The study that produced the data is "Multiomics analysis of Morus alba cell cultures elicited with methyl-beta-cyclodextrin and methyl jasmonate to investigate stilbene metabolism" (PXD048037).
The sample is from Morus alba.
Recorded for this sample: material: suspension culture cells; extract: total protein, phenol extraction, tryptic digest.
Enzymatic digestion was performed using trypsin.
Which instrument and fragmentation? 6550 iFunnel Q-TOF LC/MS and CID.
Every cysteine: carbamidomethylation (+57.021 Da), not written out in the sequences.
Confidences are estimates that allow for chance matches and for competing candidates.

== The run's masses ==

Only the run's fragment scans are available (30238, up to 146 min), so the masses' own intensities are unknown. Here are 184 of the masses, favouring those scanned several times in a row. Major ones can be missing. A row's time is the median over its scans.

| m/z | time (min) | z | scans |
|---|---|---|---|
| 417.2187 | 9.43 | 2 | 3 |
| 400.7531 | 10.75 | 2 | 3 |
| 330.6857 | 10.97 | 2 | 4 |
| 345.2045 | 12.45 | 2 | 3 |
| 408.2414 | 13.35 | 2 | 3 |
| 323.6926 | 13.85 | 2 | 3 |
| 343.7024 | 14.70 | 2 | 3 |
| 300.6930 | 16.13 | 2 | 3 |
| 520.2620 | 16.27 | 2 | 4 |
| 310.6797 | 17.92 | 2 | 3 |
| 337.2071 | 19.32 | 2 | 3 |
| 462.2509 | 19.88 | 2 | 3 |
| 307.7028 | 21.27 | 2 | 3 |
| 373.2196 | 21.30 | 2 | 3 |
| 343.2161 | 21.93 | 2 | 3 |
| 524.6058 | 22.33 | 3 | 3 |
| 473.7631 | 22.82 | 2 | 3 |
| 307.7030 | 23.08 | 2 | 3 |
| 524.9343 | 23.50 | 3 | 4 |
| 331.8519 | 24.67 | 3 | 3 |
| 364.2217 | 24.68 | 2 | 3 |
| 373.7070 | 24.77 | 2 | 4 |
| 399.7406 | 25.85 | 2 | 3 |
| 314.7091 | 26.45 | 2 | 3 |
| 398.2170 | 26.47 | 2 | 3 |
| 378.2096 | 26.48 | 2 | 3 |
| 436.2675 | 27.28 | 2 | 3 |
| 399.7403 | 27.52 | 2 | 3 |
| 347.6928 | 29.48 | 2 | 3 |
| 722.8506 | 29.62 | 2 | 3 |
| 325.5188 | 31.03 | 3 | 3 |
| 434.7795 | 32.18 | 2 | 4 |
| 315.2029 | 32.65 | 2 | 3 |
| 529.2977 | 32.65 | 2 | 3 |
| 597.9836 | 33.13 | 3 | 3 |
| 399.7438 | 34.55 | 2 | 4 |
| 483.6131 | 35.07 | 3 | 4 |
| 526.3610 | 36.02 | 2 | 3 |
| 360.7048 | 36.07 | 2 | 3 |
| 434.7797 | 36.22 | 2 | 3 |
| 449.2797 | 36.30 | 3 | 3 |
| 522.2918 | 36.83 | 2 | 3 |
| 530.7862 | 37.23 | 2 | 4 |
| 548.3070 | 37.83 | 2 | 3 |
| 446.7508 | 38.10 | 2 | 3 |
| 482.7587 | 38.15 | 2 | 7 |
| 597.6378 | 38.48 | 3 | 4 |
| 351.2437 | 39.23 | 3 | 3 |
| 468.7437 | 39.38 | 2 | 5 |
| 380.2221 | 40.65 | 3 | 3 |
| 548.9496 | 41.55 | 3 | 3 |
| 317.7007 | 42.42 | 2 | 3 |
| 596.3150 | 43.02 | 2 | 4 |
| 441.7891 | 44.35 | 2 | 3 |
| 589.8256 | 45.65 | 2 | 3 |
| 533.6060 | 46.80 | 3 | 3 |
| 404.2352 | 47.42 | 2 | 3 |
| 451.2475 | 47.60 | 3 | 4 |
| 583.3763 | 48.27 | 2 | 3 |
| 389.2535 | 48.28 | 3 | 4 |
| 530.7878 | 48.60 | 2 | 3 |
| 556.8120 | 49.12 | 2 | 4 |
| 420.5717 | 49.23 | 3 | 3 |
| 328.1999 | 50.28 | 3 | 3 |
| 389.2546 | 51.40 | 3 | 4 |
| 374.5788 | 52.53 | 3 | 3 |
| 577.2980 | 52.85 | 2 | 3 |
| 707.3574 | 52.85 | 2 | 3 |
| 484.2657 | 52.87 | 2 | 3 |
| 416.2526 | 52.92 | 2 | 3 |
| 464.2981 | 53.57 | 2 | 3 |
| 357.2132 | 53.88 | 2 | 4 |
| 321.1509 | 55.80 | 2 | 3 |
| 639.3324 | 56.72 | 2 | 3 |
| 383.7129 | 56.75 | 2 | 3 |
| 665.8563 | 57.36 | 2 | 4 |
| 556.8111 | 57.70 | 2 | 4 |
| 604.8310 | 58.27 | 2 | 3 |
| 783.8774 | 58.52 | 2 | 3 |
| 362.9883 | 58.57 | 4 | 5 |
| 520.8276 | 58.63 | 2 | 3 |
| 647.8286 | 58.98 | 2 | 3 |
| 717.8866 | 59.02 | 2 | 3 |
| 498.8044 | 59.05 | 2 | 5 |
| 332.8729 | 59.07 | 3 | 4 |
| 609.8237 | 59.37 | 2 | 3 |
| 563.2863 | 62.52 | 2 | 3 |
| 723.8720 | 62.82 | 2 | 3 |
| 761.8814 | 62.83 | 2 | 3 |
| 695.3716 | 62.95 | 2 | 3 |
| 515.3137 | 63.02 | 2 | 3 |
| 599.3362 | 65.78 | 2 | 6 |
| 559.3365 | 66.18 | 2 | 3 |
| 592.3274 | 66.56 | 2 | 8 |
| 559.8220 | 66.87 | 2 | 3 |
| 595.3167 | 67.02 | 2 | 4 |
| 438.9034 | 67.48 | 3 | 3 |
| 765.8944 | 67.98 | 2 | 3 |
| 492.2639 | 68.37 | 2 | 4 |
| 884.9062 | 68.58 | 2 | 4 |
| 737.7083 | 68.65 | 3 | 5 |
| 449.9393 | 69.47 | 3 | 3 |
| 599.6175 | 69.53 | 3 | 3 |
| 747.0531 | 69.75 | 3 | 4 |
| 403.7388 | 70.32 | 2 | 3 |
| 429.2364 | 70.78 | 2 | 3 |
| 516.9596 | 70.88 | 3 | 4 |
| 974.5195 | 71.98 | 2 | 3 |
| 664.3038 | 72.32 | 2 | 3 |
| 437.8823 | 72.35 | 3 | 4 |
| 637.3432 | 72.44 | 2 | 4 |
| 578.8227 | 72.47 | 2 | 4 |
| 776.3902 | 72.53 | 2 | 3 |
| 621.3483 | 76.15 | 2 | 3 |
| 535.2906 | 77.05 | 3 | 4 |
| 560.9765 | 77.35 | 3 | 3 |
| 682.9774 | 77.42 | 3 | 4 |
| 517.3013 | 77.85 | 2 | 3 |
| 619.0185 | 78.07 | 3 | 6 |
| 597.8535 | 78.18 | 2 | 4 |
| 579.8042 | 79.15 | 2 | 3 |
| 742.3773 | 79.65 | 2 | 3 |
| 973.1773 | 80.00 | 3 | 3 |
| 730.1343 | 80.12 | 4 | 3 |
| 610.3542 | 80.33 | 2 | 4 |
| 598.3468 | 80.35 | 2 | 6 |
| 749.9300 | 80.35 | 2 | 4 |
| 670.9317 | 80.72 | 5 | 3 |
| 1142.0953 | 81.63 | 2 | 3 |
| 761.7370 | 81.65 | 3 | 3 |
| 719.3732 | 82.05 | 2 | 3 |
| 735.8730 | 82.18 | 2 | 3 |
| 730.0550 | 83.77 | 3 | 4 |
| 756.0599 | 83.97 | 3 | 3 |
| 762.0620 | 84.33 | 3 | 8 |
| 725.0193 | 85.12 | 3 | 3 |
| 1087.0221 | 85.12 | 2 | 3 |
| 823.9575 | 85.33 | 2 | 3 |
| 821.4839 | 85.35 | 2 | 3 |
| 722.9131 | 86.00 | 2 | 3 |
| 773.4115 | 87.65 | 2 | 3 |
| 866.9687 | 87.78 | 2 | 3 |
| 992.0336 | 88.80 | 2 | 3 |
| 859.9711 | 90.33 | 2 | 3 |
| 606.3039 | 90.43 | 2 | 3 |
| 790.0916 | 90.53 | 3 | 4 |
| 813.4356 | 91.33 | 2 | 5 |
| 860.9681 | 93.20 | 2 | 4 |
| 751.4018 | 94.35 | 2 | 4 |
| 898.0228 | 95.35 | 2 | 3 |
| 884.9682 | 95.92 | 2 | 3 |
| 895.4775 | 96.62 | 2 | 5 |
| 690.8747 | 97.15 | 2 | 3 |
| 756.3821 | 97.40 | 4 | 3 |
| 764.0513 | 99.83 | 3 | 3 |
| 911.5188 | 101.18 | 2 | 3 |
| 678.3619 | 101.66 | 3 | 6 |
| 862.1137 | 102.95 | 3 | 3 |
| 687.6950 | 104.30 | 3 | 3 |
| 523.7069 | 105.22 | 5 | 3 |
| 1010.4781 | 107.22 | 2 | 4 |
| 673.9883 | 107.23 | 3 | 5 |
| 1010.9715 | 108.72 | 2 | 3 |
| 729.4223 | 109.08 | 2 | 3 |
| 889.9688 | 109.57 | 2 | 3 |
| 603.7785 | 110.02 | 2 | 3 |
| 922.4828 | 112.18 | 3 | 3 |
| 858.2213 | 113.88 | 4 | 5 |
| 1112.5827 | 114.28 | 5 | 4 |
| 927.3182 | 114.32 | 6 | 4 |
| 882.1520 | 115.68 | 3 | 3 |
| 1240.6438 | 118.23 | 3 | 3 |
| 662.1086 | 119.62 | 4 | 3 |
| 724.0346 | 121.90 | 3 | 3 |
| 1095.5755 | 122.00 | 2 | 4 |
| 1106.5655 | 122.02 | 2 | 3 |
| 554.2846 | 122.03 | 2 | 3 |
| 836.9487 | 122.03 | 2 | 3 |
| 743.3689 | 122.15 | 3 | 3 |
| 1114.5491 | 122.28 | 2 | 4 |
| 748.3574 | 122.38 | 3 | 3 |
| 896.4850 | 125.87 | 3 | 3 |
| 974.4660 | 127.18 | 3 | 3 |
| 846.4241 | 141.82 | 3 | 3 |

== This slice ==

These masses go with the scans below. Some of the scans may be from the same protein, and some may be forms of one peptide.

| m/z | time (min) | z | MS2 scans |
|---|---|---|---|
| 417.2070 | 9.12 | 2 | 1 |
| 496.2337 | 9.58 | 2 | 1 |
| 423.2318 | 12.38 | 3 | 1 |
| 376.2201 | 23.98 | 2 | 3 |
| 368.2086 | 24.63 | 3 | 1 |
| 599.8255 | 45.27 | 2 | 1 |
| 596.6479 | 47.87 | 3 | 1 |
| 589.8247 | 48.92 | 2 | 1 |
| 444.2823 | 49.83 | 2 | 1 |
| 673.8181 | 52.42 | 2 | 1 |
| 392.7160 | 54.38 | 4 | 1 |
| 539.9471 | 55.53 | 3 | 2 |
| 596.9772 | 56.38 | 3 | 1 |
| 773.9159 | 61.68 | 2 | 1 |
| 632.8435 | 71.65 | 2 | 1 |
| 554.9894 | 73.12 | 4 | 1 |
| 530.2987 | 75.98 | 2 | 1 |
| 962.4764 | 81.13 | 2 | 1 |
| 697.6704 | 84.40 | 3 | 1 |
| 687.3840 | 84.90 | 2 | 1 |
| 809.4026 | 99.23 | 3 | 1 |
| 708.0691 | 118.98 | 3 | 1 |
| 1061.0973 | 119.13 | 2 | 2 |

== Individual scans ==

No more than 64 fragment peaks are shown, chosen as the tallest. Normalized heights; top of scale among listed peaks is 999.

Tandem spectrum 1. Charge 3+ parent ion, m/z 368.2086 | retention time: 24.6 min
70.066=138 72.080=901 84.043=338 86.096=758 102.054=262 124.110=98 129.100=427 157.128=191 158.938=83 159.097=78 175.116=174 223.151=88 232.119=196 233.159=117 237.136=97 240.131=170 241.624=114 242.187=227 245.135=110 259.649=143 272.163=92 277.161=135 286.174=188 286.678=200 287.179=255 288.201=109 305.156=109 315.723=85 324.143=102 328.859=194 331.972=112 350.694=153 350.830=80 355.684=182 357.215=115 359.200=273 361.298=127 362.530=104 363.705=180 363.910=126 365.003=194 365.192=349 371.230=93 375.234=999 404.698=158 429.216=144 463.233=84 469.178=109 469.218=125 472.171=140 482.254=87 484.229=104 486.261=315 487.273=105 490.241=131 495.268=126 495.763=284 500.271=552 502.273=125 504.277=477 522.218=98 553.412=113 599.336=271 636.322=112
Candidate: LKEEVESIR
Confidence: very strong, 99%
Annotation: {"72.08": "imm(V)", "84.04": "imm(E-18)", "86.10": "imm(L/I)", "102.05": "imm(E)", "175.12": "y1", "242.19": "b2", "288.20": "y2", "355.68": "b6-18(2+)", "362.53": "precursor-17(3+)", "371.23": "b3", "375.23": "y3", "482.25": "b4-18", "486.26": "y4-18", "495.27": "y8(2+)", "500.27": "b4", "504.28": "y4", "599.34": "b5"}

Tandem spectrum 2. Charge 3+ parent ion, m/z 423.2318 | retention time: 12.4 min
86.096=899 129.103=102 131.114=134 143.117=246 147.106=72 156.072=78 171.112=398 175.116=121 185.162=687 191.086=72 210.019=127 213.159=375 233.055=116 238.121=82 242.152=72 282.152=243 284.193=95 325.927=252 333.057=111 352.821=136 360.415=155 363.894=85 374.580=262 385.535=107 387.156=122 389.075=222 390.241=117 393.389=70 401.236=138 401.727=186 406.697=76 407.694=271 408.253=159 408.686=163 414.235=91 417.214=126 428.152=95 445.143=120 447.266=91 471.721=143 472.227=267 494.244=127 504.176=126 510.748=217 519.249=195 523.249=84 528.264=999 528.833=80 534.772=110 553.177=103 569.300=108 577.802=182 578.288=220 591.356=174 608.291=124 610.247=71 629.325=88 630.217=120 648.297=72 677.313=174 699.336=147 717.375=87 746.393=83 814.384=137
Candidate: LVLQHDDGSKR
Confidence: very strong, 99%
Annotation: {"86.10": "imm(L/I)", "175.12": "y1", "185.16": "a2", "213.16": "b2", "385.54": "y10(3+)", "390.24": "y3", "407.69": "y7(2+)", "447.27": "y4", "471.72": "y8(2+)", "528.26": "y9(2+)", "577.80": "y10(2+)", "591.36": "b5", "677.31": "y6", "814.38": "y7"}

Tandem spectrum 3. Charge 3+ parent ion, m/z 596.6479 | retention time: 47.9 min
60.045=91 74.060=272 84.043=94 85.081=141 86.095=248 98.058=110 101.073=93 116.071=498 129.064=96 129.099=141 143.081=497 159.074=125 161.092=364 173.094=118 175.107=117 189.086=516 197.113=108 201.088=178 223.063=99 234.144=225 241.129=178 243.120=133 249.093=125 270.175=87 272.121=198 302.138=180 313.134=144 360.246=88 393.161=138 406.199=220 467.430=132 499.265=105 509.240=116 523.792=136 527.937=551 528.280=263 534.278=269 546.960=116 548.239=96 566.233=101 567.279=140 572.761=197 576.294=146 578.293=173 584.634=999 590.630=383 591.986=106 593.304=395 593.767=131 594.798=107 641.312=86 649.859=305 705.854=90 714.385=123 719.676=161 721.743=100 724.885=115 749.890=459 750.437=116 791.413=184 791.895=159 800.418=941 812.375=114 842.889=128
Candidate: STTAELSTAHEELALSK
Confidence: strong, 90%
Annotation: {"60.05": "a1", "74.06": "y1(2+)", "84.04": "imm(E-18)", "86.10": "imm(L/I)", "161.09": "a2", "189.09": "b2", "234.14": "y2", "272.12": "b3-18", "499.27": "y9(2+)", "590.63": "precursor-18(3+)", "593.30": "y11(2+)", "649.86": "y12(2+)", "705.85": "y13-17(2+)", "714.39": "y13(2+)", "749.89": "y14(2+)", "791.41": "y15-18(2+)", "791.90": "y15-17(2+)", "800.42": "y15(2+)"}

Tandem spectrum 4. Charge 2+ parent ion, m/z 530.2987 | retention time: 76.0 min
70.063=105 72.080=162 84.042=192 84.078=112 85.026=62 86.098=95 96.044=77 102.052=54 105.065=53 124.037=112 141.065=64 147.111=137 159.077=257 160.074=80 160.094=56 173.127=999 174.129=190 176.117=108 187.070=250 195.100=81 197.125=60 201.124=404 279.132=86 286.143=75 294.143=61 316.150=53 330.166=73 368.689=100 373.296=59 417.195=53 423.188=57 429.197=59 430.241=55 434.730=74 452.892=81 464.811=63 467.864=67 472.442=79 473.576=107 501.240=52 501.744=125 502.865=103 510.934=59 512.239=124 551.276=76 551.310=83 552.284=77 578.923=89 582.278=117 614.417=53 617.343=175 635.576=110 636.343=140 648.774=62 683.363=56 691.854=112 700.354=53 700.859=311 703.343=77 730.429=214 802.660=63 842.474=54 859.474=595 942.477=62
Candidate: SIELEDLIK
Confidence: strong, 90%
Annotation: {"86.10": "imm(L/I)", "147.11": "y1", "173.13": "a2", "174.13": "a2 iso1", "201.12": "b2", "330.17": "b3", "430.24": "y7(2+)", "617.34": "y5", "730.43": "y6", "859.47": "y7"}

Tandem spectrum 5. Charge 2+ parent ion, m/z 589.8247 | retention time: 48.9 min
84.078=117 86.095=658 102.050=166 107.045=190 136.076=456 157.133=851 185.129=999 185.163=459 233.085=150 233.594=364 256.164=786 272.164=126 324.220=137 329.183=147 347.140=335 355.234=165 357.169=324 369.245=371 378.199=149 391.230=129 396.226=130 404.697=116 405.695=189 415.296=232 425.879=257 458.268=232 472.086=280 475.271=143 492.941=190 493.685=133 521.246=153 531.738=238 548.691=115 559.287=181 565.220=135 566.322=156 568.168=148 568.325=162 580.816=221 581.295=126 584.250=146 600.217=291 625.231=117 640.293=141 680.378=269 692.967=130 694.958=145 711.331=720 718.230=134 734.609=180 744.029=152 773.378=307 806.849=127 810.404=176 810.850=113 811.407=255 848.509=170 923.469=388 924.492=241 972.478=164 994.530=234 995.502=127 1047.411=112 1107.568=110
Candidate: ALALVNSYAEK
Confidence: very weak, 35%
Not ruled out: other - moderate, 65%
Annotation: {"86.10": "imm(L/I)", "136.08": "imm(Y)", "157.13": "a2", "185.13": "b2", "256.16": "b3", "329.18": "y3-18", "369.25": "b4", "580.82": "precursor-18(2+)", "711.33": "y6", "810.40": "y7", "923.47": "y8", "994.53": "y9"}

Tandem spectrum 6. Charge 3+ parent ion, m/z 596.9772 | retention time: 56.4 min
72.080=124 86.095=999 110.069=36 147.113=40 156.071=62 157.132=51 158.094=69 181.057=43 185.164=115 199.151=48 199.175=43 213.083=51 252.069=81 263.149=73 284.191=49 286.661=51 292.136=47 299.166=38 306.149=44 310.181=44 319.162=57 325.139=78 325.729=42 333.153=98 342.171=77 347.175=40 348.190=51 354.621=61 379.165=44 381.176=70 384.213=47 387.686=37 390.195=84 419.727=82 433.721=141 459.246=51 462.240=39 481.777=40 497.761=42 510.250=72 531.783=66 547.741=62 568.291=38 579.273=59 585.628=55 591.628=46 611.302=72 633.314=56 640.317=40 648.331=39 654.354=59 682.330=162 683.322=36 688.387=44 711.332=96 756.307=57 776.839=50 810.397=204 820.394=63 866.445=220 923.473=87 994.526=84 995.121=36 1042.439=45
Candidate: K(carb)HTSNALALVNSYAEK
Confidence: moderate, 80%
Not ruled out: (carb)-KHTSNALALVNSYAEK - very weak, 10%
Annotation under the best match: {"72.08": "imm(V)", "86.10": "imm(L/I)", "110.07": "imm(H)", "147.11": "y1", "292.14": "b2-17", "306.15": "b5(2+)", "333.15": "b6-17(2+)", "433.72": "b8(2+)", "462.24": "y8(2+)", "497.76": "y9(2+)", "510.25": "y4", "579.27": "y5-18", "682.33": "b6", "711.33": "y6", "810.40": "y7", "866.45": "b8", "923.47": "y8", "994.53": "y9"}

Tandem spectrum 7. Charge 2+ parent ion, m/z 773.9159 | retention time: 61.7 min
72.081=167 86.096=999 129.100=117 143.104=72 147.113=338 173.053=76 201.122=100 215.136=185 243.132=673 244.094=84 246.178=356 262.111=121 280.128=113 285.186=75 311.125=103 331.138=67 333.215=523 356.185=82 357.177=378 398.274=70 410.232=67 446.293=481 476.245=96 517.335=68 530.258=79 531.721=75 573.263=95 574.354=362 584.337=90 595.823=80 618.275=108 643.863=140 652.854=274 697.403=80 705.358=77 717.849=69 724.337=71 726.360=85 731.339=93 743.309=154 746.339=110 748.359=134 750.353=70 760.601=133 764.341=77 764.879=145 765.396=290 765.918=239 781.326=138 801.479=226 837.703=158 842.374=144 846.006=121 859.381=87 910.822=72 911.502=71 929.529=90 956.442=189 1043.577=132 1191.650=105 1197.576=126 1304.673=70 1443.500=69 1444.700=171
Candidate: IENFNQNIGALSVK
Confidence: very strong, 99%
Annotation: {"72.08": "imm(V)", "86.10": "imm(L/I)", "147.11": "y1", "201.12": "internal LS", "215.14": "a2", "243.13": "b2", "246.18": "y2", "333.22": "y3", "357.18": "b3", "446.29": "y4", "517.34": "y5", "574.35": "y6", "595.82": "y11(2+)", "618.28": "b5", "652.85": "y12(2+)", "746.34": "b6", "765.40": "precursor-17(2+)", "801.48": "y8", "842.37": "b7-18", "929.53": "y9", "956.44": "b8-17", "1043.58": "y10", "1197.58": "b11-17", "1304.67": "y12"}

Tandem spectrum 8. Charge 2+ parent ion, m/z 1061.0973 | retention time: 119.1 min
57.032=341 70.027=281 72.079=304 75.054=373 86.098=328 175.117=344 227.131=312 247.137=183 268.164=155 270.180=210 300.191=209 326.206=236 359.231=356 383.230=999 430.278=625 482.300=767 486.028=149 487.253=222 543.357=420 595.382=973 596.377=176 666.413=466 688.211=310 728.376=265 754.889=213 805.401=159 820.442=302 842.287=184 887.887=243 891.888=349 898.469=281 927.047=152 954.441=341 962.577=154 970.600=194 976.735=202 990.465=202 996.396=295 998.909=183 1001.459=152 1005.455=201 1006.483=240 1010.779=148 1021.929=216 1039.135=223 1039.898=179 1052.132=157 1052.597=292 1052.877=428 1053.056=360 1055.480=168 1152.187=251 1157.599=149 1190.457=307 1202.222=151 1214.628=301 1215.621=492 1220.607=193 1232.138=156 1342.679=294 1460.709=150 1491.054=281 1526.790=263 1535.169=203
Candidate: (ac)-ALVGVLALQGSFNEHIAALR
Confidence: very strong, 99%
Annotation: {"72.08": "imm(V)", "86.10": "imm(L/I)", "175.12": "y1", "270.18": "internal LVG", "326.21": "b3", "383.23": "b4", "430.28": "y4", "482.30": "b5", "543.36": "y5", "595.38": "b6", "666.41": "b7", "728.38": "y13(2+)", "754.89": "y14-18(2+)", "820.44": "y15(2+)", "1052.60": "precursor-17(2+)", "1157.60": "y10", "1214.63": "y11", "1342.68": "y12", "1526.79": "y14"}

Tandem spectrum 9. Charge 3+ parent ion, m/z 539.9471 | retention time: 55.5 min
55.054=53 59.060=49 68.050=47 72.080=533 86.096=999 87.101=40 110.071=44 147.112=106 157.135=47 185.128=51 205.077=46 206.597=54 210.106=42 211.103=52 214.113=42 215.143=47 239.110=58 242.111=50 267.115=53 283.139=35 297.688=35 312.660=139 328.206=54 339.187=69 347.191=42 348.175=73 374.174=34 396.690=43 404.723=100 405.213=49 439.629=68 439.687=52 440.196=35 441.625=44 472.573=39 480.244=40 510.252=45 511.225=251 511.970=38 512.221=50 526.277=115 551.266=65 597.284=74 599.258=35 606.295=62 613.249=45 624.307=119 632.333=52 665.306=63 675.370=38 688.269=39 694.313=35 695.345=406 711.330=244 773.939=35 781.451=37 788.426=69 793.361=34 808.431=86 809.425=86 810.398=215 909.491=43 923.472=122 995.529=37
Candidate: HTSNALALVNSYAEK
Confidence: very strong, 99%
Annotation: {"72.08": "imm(V)", "86.10": "imm(L/I)", "87.10": "imm(L/I) iso1", "110.07": "imm(H)", "147.11": "y1", "157.14": "internal AL-28", "185.13": "internal AL", "239.11": "b2", "312.66": "b6(2+)", "347.19": "y3", "348.18": "b7(2+)", "396.69": "y7-18(2+)", "404.72": "b8(2+)", "440.20": "b4", "510.25": "y4", "511.23": "b5", "597.28": "y5", "606.30": "b6-18", "624.31": "b6", "694.31": "y6-17", "695.35": "b7", "711.33": "y6", "793.36": "y7-17", "808.43": "b8", "810.40": "y7", "923.47": "y8"}

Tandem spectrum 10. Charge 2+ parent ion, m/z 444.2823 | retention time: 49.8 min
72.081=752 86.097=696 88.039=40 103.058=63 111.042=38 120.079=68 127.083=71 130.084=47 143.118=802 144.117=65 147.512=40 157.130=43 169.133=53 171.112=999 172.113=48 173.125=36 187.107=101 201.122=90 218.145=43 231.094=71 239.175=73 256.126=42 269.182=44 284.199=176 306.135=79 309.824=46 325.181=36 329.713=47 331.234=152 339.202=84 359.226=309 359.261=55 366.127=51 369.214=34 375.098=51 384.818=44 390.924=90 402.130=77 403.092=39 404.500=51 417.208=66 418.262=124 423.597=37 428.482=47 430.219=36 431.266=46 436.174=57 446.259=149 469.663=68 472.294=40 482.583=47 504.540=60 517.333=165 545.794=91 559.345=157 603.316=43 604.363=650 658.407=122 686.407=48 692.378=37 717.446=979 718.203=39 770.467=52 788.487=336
Candidate: VAISVSLAK
Confidence: very strong, 99%
Annotation: {"72.08": "imm(V)", "86.10": "imm(L/I)", "130.08": "y1-17", "143.12": "a2", "171.11": "b2", "187.11": "internal SV", "201.12": "y2-17", "284.20": "b3", "331.23": "y3", "359.23": "y7(2+)", "418.26": "y4", "517.33": "y5", "604.36": "y6", "717.45": "y7", "770.47": "y8-18", "788.49": "y8"}

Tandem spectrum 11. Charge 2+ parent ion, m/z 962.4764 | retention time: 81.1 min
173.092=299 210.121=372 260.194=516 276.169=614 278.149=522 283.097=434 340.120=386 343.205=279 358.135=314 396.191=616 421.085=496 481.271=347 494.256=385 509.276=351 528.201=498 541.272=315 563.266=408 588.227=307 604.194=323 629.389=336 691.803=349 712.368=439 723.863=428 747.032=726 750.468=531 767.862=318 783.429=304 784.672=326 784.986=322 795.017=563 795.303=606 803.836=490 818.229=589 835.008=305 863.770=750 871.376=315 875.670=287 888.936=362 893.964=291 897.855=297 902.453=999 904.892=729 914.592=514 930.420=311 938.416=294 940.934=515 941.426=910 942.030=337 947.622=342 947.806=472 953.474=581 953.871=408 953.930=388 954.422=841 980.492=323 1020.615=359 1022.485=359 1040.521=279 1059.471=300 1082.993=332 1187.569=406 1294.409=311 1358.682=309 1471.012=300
Candidate: (pyro)-QGNLLGTAFHPELTADTR
Confidence: strong, 90%
Annotation: {"276.17": "y2", "396.19": "b4", "509.28": "b5", "1358.68": "y12"}

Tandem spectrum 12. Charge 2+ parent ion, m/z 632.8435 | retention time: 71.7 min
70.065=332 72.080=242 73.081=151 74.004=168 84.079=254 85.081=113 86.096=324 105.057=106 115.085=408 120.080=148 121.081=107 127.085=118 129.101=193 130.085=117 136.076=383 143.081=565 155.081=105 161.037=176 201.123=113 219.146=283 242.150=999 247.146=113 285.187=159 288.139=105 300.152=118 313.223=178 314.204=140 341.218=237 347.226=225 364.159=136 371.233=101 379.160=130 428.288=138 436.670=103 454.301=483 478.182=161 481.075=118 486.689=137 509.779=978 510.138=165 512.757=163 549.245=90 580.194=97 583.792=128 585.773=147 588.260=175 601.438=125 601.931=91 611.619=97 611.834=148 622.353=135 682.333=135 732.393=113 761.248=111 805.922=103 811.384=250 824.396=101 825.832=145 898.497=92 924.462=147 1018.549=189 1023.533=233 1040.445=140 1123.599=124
Candidate: no confident match

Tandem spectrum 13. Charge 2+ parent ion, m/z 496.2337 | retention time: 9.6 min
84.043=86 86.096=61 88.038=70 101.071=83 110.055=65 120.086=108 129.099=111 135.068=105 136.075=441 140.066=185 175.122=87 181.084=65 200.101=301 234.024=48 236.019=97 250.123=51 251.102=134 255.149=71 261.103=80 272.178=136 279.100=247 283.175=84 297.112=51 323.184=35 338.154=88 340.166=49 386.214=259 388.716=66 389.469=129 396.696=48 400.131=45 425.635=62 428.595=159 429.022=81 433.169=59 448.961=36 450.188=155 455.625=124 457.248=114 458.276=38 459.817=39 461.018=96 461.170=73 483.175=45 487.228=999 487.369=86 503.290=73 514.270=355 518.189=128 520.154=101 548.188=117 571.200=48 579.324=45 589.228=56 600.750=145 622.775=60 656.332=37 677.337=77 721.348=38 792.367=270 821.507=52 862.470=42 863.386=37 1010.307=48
Candidate: QADYGANPR
Confidence: very strong, 99%
Annotation: {"84.04": "imm(Q-17)", "88.04": "imm(D)", "101.07": "a1", "136.08": "imm(Y)", "175.12": "y1", "200.10": "b2", "255.15": "y2-17", "386.21": "y3", "457.25": "y4", "461.17": "b4-17", "487.23": "precursor-18(2+)", "514.27": "y5", "518.19": "b5-17", "589.23": "b6-17", "677.34": "y6", "792.37": "y7", "863.39": "y8"}

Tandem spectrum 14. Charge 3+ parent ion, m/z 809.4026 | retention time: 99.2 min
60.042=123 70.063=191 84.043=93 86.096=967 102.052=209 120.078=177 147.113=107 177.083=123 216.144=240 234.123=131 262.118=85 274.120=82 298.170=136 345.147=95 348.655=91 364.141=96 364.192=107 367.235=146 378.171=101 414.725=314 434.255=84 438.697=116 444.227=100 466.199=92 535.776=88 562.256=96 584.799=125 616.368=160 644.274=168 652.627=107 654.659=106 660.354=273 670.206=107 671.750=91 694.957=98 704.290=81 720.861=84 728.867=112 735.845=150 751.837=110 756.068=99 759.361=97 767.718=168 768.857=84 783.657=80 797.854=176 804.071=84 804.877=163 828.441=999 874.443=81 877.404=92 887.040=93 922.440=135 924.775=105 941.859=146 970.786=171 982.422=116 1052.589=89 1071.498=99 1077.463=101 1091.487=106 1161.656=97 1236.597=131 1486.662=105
Candidate: NFFGSQIQSFEAEIPAPELSSK
Confidence: strong, 90%
Annotation: {"70.06": "imm(P)", "84.04": "imm(E-18)", "86.10": "imm(L/I)", "120.08": "imm(F)", "147.11": "y1", "234.12": "a2", "262.12": "b2", "414.73": "y8(2+)", "434.26": "y4", "660.35": "y6", "828.44": "y8", "922.44": "b8"}

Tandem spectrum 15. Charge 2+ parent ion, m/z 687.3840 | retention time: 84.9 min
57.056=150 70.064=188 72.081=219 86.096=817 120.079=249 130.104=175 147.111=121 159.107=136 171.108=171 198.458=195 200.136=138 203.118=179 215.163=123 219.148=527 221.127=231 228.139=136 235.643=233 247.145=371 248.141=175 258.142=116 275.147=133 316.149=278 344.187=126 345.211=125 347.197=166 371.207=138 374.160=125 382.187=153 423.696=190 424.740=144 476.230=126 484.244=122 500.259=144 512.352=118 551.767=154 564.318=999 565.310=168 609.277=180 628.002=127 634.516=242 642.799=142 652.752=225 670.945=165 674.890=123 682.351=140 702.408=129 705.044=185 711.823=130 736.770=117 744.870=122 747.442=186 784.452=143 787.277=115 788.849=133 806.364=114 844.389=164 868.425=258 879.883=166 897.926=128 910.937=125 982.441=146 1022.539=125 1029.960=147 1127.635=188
Candidate: VSELELLLEAEK isolated at M+1
Confidence: weak, 50%
Not ruled out: other - weak, 50%
Annotation: {"72.08": "imm(V)", "86.10": "imm(L/I)", "147.11": "y1", "258.14": "y2-18", "316.15": "b3", "347.20": "y3", "476.23": "y4", "702.41": "y6", "784.45": "b7"}

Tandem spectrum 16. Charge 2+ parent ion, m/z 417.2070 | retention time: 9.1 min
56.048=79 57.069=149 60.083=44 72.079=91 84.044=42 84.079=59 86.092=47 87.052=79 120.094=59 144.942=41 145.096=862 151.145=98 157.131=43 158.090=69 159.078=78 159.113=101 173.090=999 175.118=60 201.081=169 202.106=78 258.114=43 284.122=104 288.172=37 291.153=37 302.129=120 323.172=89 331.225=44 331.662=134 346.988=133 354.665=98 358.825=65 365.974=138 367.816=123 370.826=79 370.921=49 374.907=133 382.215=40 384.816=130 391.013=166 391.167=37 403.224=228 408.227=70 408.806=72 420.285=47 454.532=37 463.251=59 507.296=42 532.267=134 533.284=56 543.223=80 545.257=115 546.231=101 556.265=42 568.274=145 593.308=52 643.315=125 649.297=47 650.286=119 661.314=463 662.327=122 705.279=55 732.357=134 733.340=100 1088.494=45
Candidate: ATEELDR
Confidence: strong, 90%
Annotation: {"84.04": "imm(E-18)", "86.09": "imm(L/I)", "145.10": "a2", "158.09": "y1-17", "173.09": "b2", "175.12": "y1", "284.12": "b3-18", "302.13": "b3", "403.22": "y3", "532.27": "y4", "643.32": "y5-18", "661.31": "y5"}

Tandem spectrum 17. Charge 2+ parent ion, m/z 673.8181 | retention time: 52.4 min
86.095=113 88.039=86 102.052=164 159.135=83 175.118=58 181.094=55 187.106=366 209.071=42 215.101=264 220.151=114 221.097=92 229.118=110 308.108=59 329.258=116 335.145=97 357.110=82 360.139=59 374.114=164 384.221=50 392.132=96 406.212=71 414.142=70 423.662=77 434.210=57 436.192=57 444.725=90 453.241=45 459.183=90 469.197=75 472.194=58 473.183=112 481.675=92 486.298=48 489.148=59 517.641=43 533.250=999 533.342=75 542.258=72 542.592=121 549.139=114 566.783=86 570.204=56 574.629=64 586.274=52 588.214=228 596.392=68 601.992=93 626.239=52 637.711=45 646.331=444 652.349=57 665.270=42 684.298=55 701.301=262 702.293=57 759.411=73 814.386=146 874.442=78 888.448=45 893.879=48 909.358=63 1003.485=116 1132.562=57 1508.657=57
Candidate: DVEEDIIPTCR
Confidence: moderate, 75%
Not ruled out: DVEDEIIPTCR - very weak, 25%
Annotation under the best match: {"86.10": "imm(L/I)", "88.04": "a1", "175.12": "y1", "187.11": "a2", "215.10": "b2", "229.12": "internal VE", "335.15": "y2", "436.19": "y3", "473.18": "b4", "533.25": "y4", "570.20": "b5-18", "588.21": "b5", "646.33": "y5", "701.30": "b6", "759.41": "y6", "814.39": "b7", "874.44": "y7", "1003.49": "y8"}

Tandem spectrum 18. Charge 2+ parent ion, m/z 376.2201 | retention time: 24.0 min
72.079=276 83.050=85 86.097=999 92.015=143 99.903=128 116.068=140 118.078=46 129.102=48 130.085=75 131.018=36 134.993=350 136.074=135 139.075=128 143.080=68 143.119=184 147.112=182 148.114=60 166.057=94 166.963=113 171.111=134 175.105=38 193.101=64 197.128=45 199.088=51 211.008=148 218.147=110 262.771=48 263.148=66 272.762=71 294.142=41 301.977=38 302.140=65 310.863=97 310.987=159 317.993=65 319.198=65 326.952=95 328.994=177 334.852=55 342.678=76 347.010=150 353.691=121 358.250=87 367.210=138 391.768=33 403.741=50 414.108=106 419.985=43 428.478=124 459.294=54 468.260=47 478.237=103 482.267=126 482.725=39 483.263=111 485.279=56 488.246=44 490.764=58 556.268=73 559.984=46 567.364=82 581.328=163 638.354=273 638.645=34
Candidate: LGVYTAK
Confidence: very strong, 99%
Annotation: {"72.08": "imm(V)", "86.10": "imm(L/I)", "129.10": "y1-18", "130.09": "y1-17", "136.07": "imm(Y)", "143.12": "a2", "147.11": "y1", "171.11": "b2", "218.15": "y2", "319.20": "y3", "367.21": "precursor-18(2+)", "482.27": "y4", "581.33": "y5", "638.35": "y6"}

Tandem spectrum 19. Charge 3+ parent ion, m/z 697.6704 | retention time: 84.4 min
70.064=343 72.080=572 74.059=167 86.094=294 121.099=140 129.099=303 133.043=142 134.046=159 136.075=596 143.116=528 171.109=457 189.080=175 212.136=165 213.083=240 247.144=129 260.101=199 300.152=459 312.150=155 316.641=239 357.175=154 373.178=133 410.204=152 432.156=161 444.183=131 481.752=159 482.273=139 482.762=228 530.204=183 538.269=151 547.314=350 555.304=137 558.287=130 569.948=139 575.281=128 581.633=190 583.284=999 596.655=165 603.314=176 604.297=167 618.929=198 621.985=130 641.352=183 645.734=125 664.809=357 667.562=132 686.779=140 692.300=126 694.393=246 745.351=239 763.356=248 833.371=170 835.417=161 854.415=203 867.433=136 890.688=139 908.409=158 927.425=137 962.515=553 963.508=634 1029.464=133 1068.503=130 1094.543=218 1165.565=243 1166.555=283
Candidate: TSCVTTLYPDVCFTALSR
Confidence: strong, 90%
Annotation: {"70.06": "imm(P)", "72.08": "imm(V)", "74.06": "a1", "86.09": "imm(L/I)", "133.04": "imm(C(cam))", "136.08": "imm(Y)", "312.15": "internal PDV", "547.31": "y5", "583.28": "y10(2+)", "664.81": "y11(2+)", "694.39": "y6", "745.35": "b7-18", "763.36": "b7", "854.42": "y7", "908.41": "b8-18", "1068.50": "y9", "1165.57": "y10"}

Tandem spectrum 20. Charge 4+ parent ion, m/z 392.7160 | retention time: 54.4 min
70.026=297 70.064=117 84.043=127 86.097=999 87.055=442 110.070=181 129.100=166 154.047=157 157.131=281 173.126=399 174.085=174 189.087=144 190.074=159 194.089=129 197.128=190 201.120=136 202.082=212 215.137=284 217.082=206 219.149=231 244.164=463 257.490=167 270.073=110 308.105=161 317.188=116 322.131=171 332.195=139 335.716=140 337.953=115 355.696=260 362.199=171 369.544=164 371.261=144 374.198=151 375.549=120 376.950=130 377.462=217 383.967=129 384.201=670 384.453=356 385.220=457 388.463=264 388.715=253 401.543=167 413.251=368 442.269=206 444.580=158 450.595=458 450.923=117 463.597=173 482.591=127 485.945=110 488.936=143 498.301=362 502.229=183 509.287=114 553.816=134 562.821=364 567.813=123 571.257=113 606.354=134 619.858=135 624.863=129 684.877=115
Candidate: NSELELLHESLKR
Confidence: strong, 90%
Annotation: {"84.04": "imm(E-18)", "86.10": "imm(L/I)", "87.06": "a1", "110.07": "imm(H)", "174.09": "a2", "202.08": "b2", "375.55": "y9(3+)", "385.22": "y6(2+)", "388.46": "precursor-17(4+)", "388.72": "precursor-17(4+) iso1", "413.25": "y10(3+)", "498.30": "y8(2+)", "553.82": "y9-18(2+)", "562.82": "y9(2+)"}

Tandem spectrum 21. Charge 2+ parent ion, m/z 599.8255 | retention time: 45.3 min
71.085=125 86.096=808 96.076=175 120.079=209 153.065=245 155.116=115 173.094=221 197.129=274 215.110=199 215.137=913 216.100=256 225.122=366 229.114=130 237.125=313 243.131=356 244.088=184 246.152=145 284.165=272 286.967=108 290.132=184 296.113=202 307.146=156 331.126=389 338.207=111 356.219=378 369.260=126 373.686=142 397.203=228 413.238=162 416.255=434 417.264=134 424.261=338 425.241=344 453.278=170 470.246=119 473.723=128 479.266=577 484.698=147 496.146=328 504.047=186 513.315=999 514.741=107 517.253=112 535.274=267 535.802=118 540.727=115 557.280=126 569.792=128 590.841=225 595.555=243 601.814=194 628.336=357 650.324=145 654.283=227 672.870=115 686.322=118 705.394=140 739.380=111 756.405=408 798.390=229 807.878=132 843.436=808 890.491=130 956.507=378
Candidate: ELLSQDPGLAR
Confidence: very strong, 99%
Annotation: {"86.10": "imm(L/I)", "215.14": "a2", "225.12": "b2-18", "243.13": "b2", "246.15": "y2", "338.21": "b3-18", "356.22": "b3", "416.26": "y4", "425.24": "b4-18", "470.25": "y9-17(2+)", "513.32": "y5", "628.34": "y6", "686.32": "b6", "739.38": "y7-17", "756.41": "y7", "843.44": "y8", "956.51": "y9"}

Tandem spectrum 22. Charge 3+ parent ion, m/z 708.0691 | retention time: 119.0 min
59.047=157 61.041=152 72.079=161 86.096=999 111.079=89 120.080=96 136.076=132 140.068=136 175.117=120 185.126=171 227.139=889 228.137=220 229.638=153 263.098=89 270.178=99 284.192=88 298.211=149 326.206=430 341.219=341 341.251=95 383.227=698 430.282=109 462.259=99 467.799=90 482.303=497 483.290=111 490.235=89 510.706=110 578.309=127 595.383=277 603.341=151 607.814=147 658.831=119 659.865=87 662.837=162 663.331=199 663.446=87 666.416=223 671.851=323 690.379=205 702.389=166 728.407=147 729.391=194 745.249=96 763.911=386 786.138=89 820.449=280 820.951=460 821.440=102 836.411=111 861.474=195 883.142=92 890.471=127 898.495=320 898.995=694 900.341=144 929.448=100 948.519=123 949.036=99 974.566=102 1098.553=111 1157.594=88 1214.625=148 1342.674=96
Candidate: (carb)-ALVGVLALQGSFNEHIAALR
Confidence: weak, 40%
Not ruled out: other - weak, 60%
Annotation: {"72.08": "imm(V)", "86.10": "imm(L/I)", "120.08": "imm(F)", "175.12": "y1", "228.14": "b2", "298.21": "internal LAL", "341.22": "internal GVLA", "430.28": "y4", "462.26": "y8(2+)", "483.29": "b5", "607.81": "y11(2+)", "662.84": "y12-18(2+)", "663.33": "y12-17(2+)", "671.85": "y12(2+)", "702.39": "precursor-17(3+)", "763.91": "y14(2+)", "820.45": "y15(2+)", "820.95": "y15(2+) iso1", "861.47": "y16-17(2+)", "898.50": "y17(2+)", "1157.59": "y10", "1214.63": "y11", "1342.67": "y12"}

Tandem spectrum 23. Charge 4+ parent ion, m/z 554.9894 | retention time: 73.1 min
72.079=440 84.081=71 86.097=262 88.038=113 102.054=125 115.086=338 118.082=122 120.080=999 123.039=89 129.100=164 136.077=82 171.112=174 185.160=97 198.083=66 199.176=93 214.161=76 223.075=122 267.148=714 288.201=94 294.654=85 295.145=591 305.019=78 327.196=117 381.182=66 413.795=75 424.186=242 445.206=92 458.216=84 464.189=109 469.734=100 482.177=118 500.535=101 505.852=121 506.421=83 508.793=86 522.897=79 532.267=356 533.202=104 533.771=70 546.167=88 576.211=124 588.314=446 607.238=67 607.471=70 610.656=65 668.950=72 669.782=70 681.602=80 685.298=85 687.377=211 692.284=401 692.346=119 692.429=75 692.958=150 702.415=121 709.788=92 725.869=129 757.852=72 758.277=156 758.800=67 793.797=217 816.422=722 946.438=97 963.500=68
Candidate: unassigned

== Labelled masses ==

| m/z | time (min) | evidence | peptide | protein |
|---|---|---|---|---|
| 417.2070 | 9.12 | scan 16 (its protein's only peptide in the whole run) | ATEELDR | Cytochrome P450 71A1 (W9QL62) (rests on one peptide) |
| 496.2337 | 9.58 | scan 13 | QADYGANPR | 21 kDa protein (W9RGV6) |
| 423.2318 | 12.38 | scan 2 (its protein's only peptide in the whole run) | LVLQHDDGSKR | Ninja-family protein (W8E2E5) (rests on one peptide) |
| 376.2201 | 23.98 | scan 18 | LGVYTAK | Acyl-[acyl-carrier-protein] desaturase (W9S4A0) |
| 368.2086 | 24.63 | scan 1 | LKEEVESIR | Uncharacterized protein (W9R374) |
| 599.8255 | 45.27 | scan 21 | ELLSQDPGLAR | Prefoldin subunit 1 (W9RLK5) |
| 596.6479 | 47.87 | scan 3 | STTAELSTAHEELALSK | Uncharacterized protein (W9R374) |
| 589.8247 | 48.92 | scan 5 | ALALVNSYAEK (only a guess) | 21 kDa protein (W9RGV6), if the peptide is right |
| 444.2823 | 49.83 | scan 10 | VAISVSLAK | 21 kDa protein (W9RGV6) |
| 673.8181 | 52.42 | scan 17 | DVEEDIIPTCR (uncertain) | NADP-dependent oxidoreductase domain-containing protein (W9RXE3), if the peptide is right |
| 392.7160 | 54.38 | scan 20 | NSELELLHESLKR | Uncharacterized protein (W9R374) |
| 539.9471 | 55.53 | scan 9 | HTSNALALVNSYAEK | 21 kDa protein (W9RGV6) |
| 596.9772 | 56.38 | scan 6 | K(carb)HTSNALALVNSYAEK (site uncertain) | 21 kDa protein (W9RGV6) |
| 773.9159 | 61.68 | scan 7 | IENFNQNIGALSVK | NADP-dependent oxidoreductase domain-containing protein (W9RXE3) |
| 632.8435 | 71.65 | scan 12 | not assigned | - |
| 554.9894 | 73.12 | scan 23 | not assigned | - |
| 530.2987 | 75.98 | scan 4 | SIELEDLIK | Uncharacterized protein (W9R374) |
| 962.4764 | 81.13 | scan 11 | (pyro)-QGNLLGTAFHPELTADTR | glutaminase (W9RH61) |
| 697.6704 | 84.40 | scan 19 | TSCVTTLYPDVCFTALSR | 21 kDa protein (W9RGV6) |
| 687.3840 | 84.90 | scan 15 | VSELELLLEAEK isolated at M+1 (uncertain) | Uncharacterized protein (W9R374), if the peptide is right |
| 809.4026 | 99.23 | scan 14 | NFFGSQIQSFEAEIPAPELSSK | glutaminase (W9RH61) |
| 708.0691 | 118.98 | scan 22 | (carb)-ALVGVLALQGSFNEHIAALR (only a guess) | glutaminase (W9RH61), if the peptide is right |
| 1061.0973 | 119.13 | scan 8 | (ac)-ALVGVLALQGSFNEHIAALR | glutaminase (W9RH61) |

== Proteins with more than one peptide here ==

- Scans 1, 3, 4 and 20: 4 peptides of Uncharacterized protein (L484_009331, W9R374, Morus notabilis). These scans cover residues 286-302, 613-621, 795-807 and 1188-1196 of its 1381 residues. Scan 15 may belong here too.
- Scans 6, 9, 10, 13 and 19: 5 peptides of 21 kDa protein (L484_011998, W9RGV6, Morus notabilis). These scans cover residues 48-65, 80-88, 102-110 and 198-213 of its 216 residues. Scan 5 may belong here too.
- Scans 8, 11 and 14: 3 peptides of glutaminase (L484_007670, W9RH61, Morus notabilis). These scans cover residues 2-21, 110-131 and 194-211 of its 251 residues. Scan 22 may belong here too.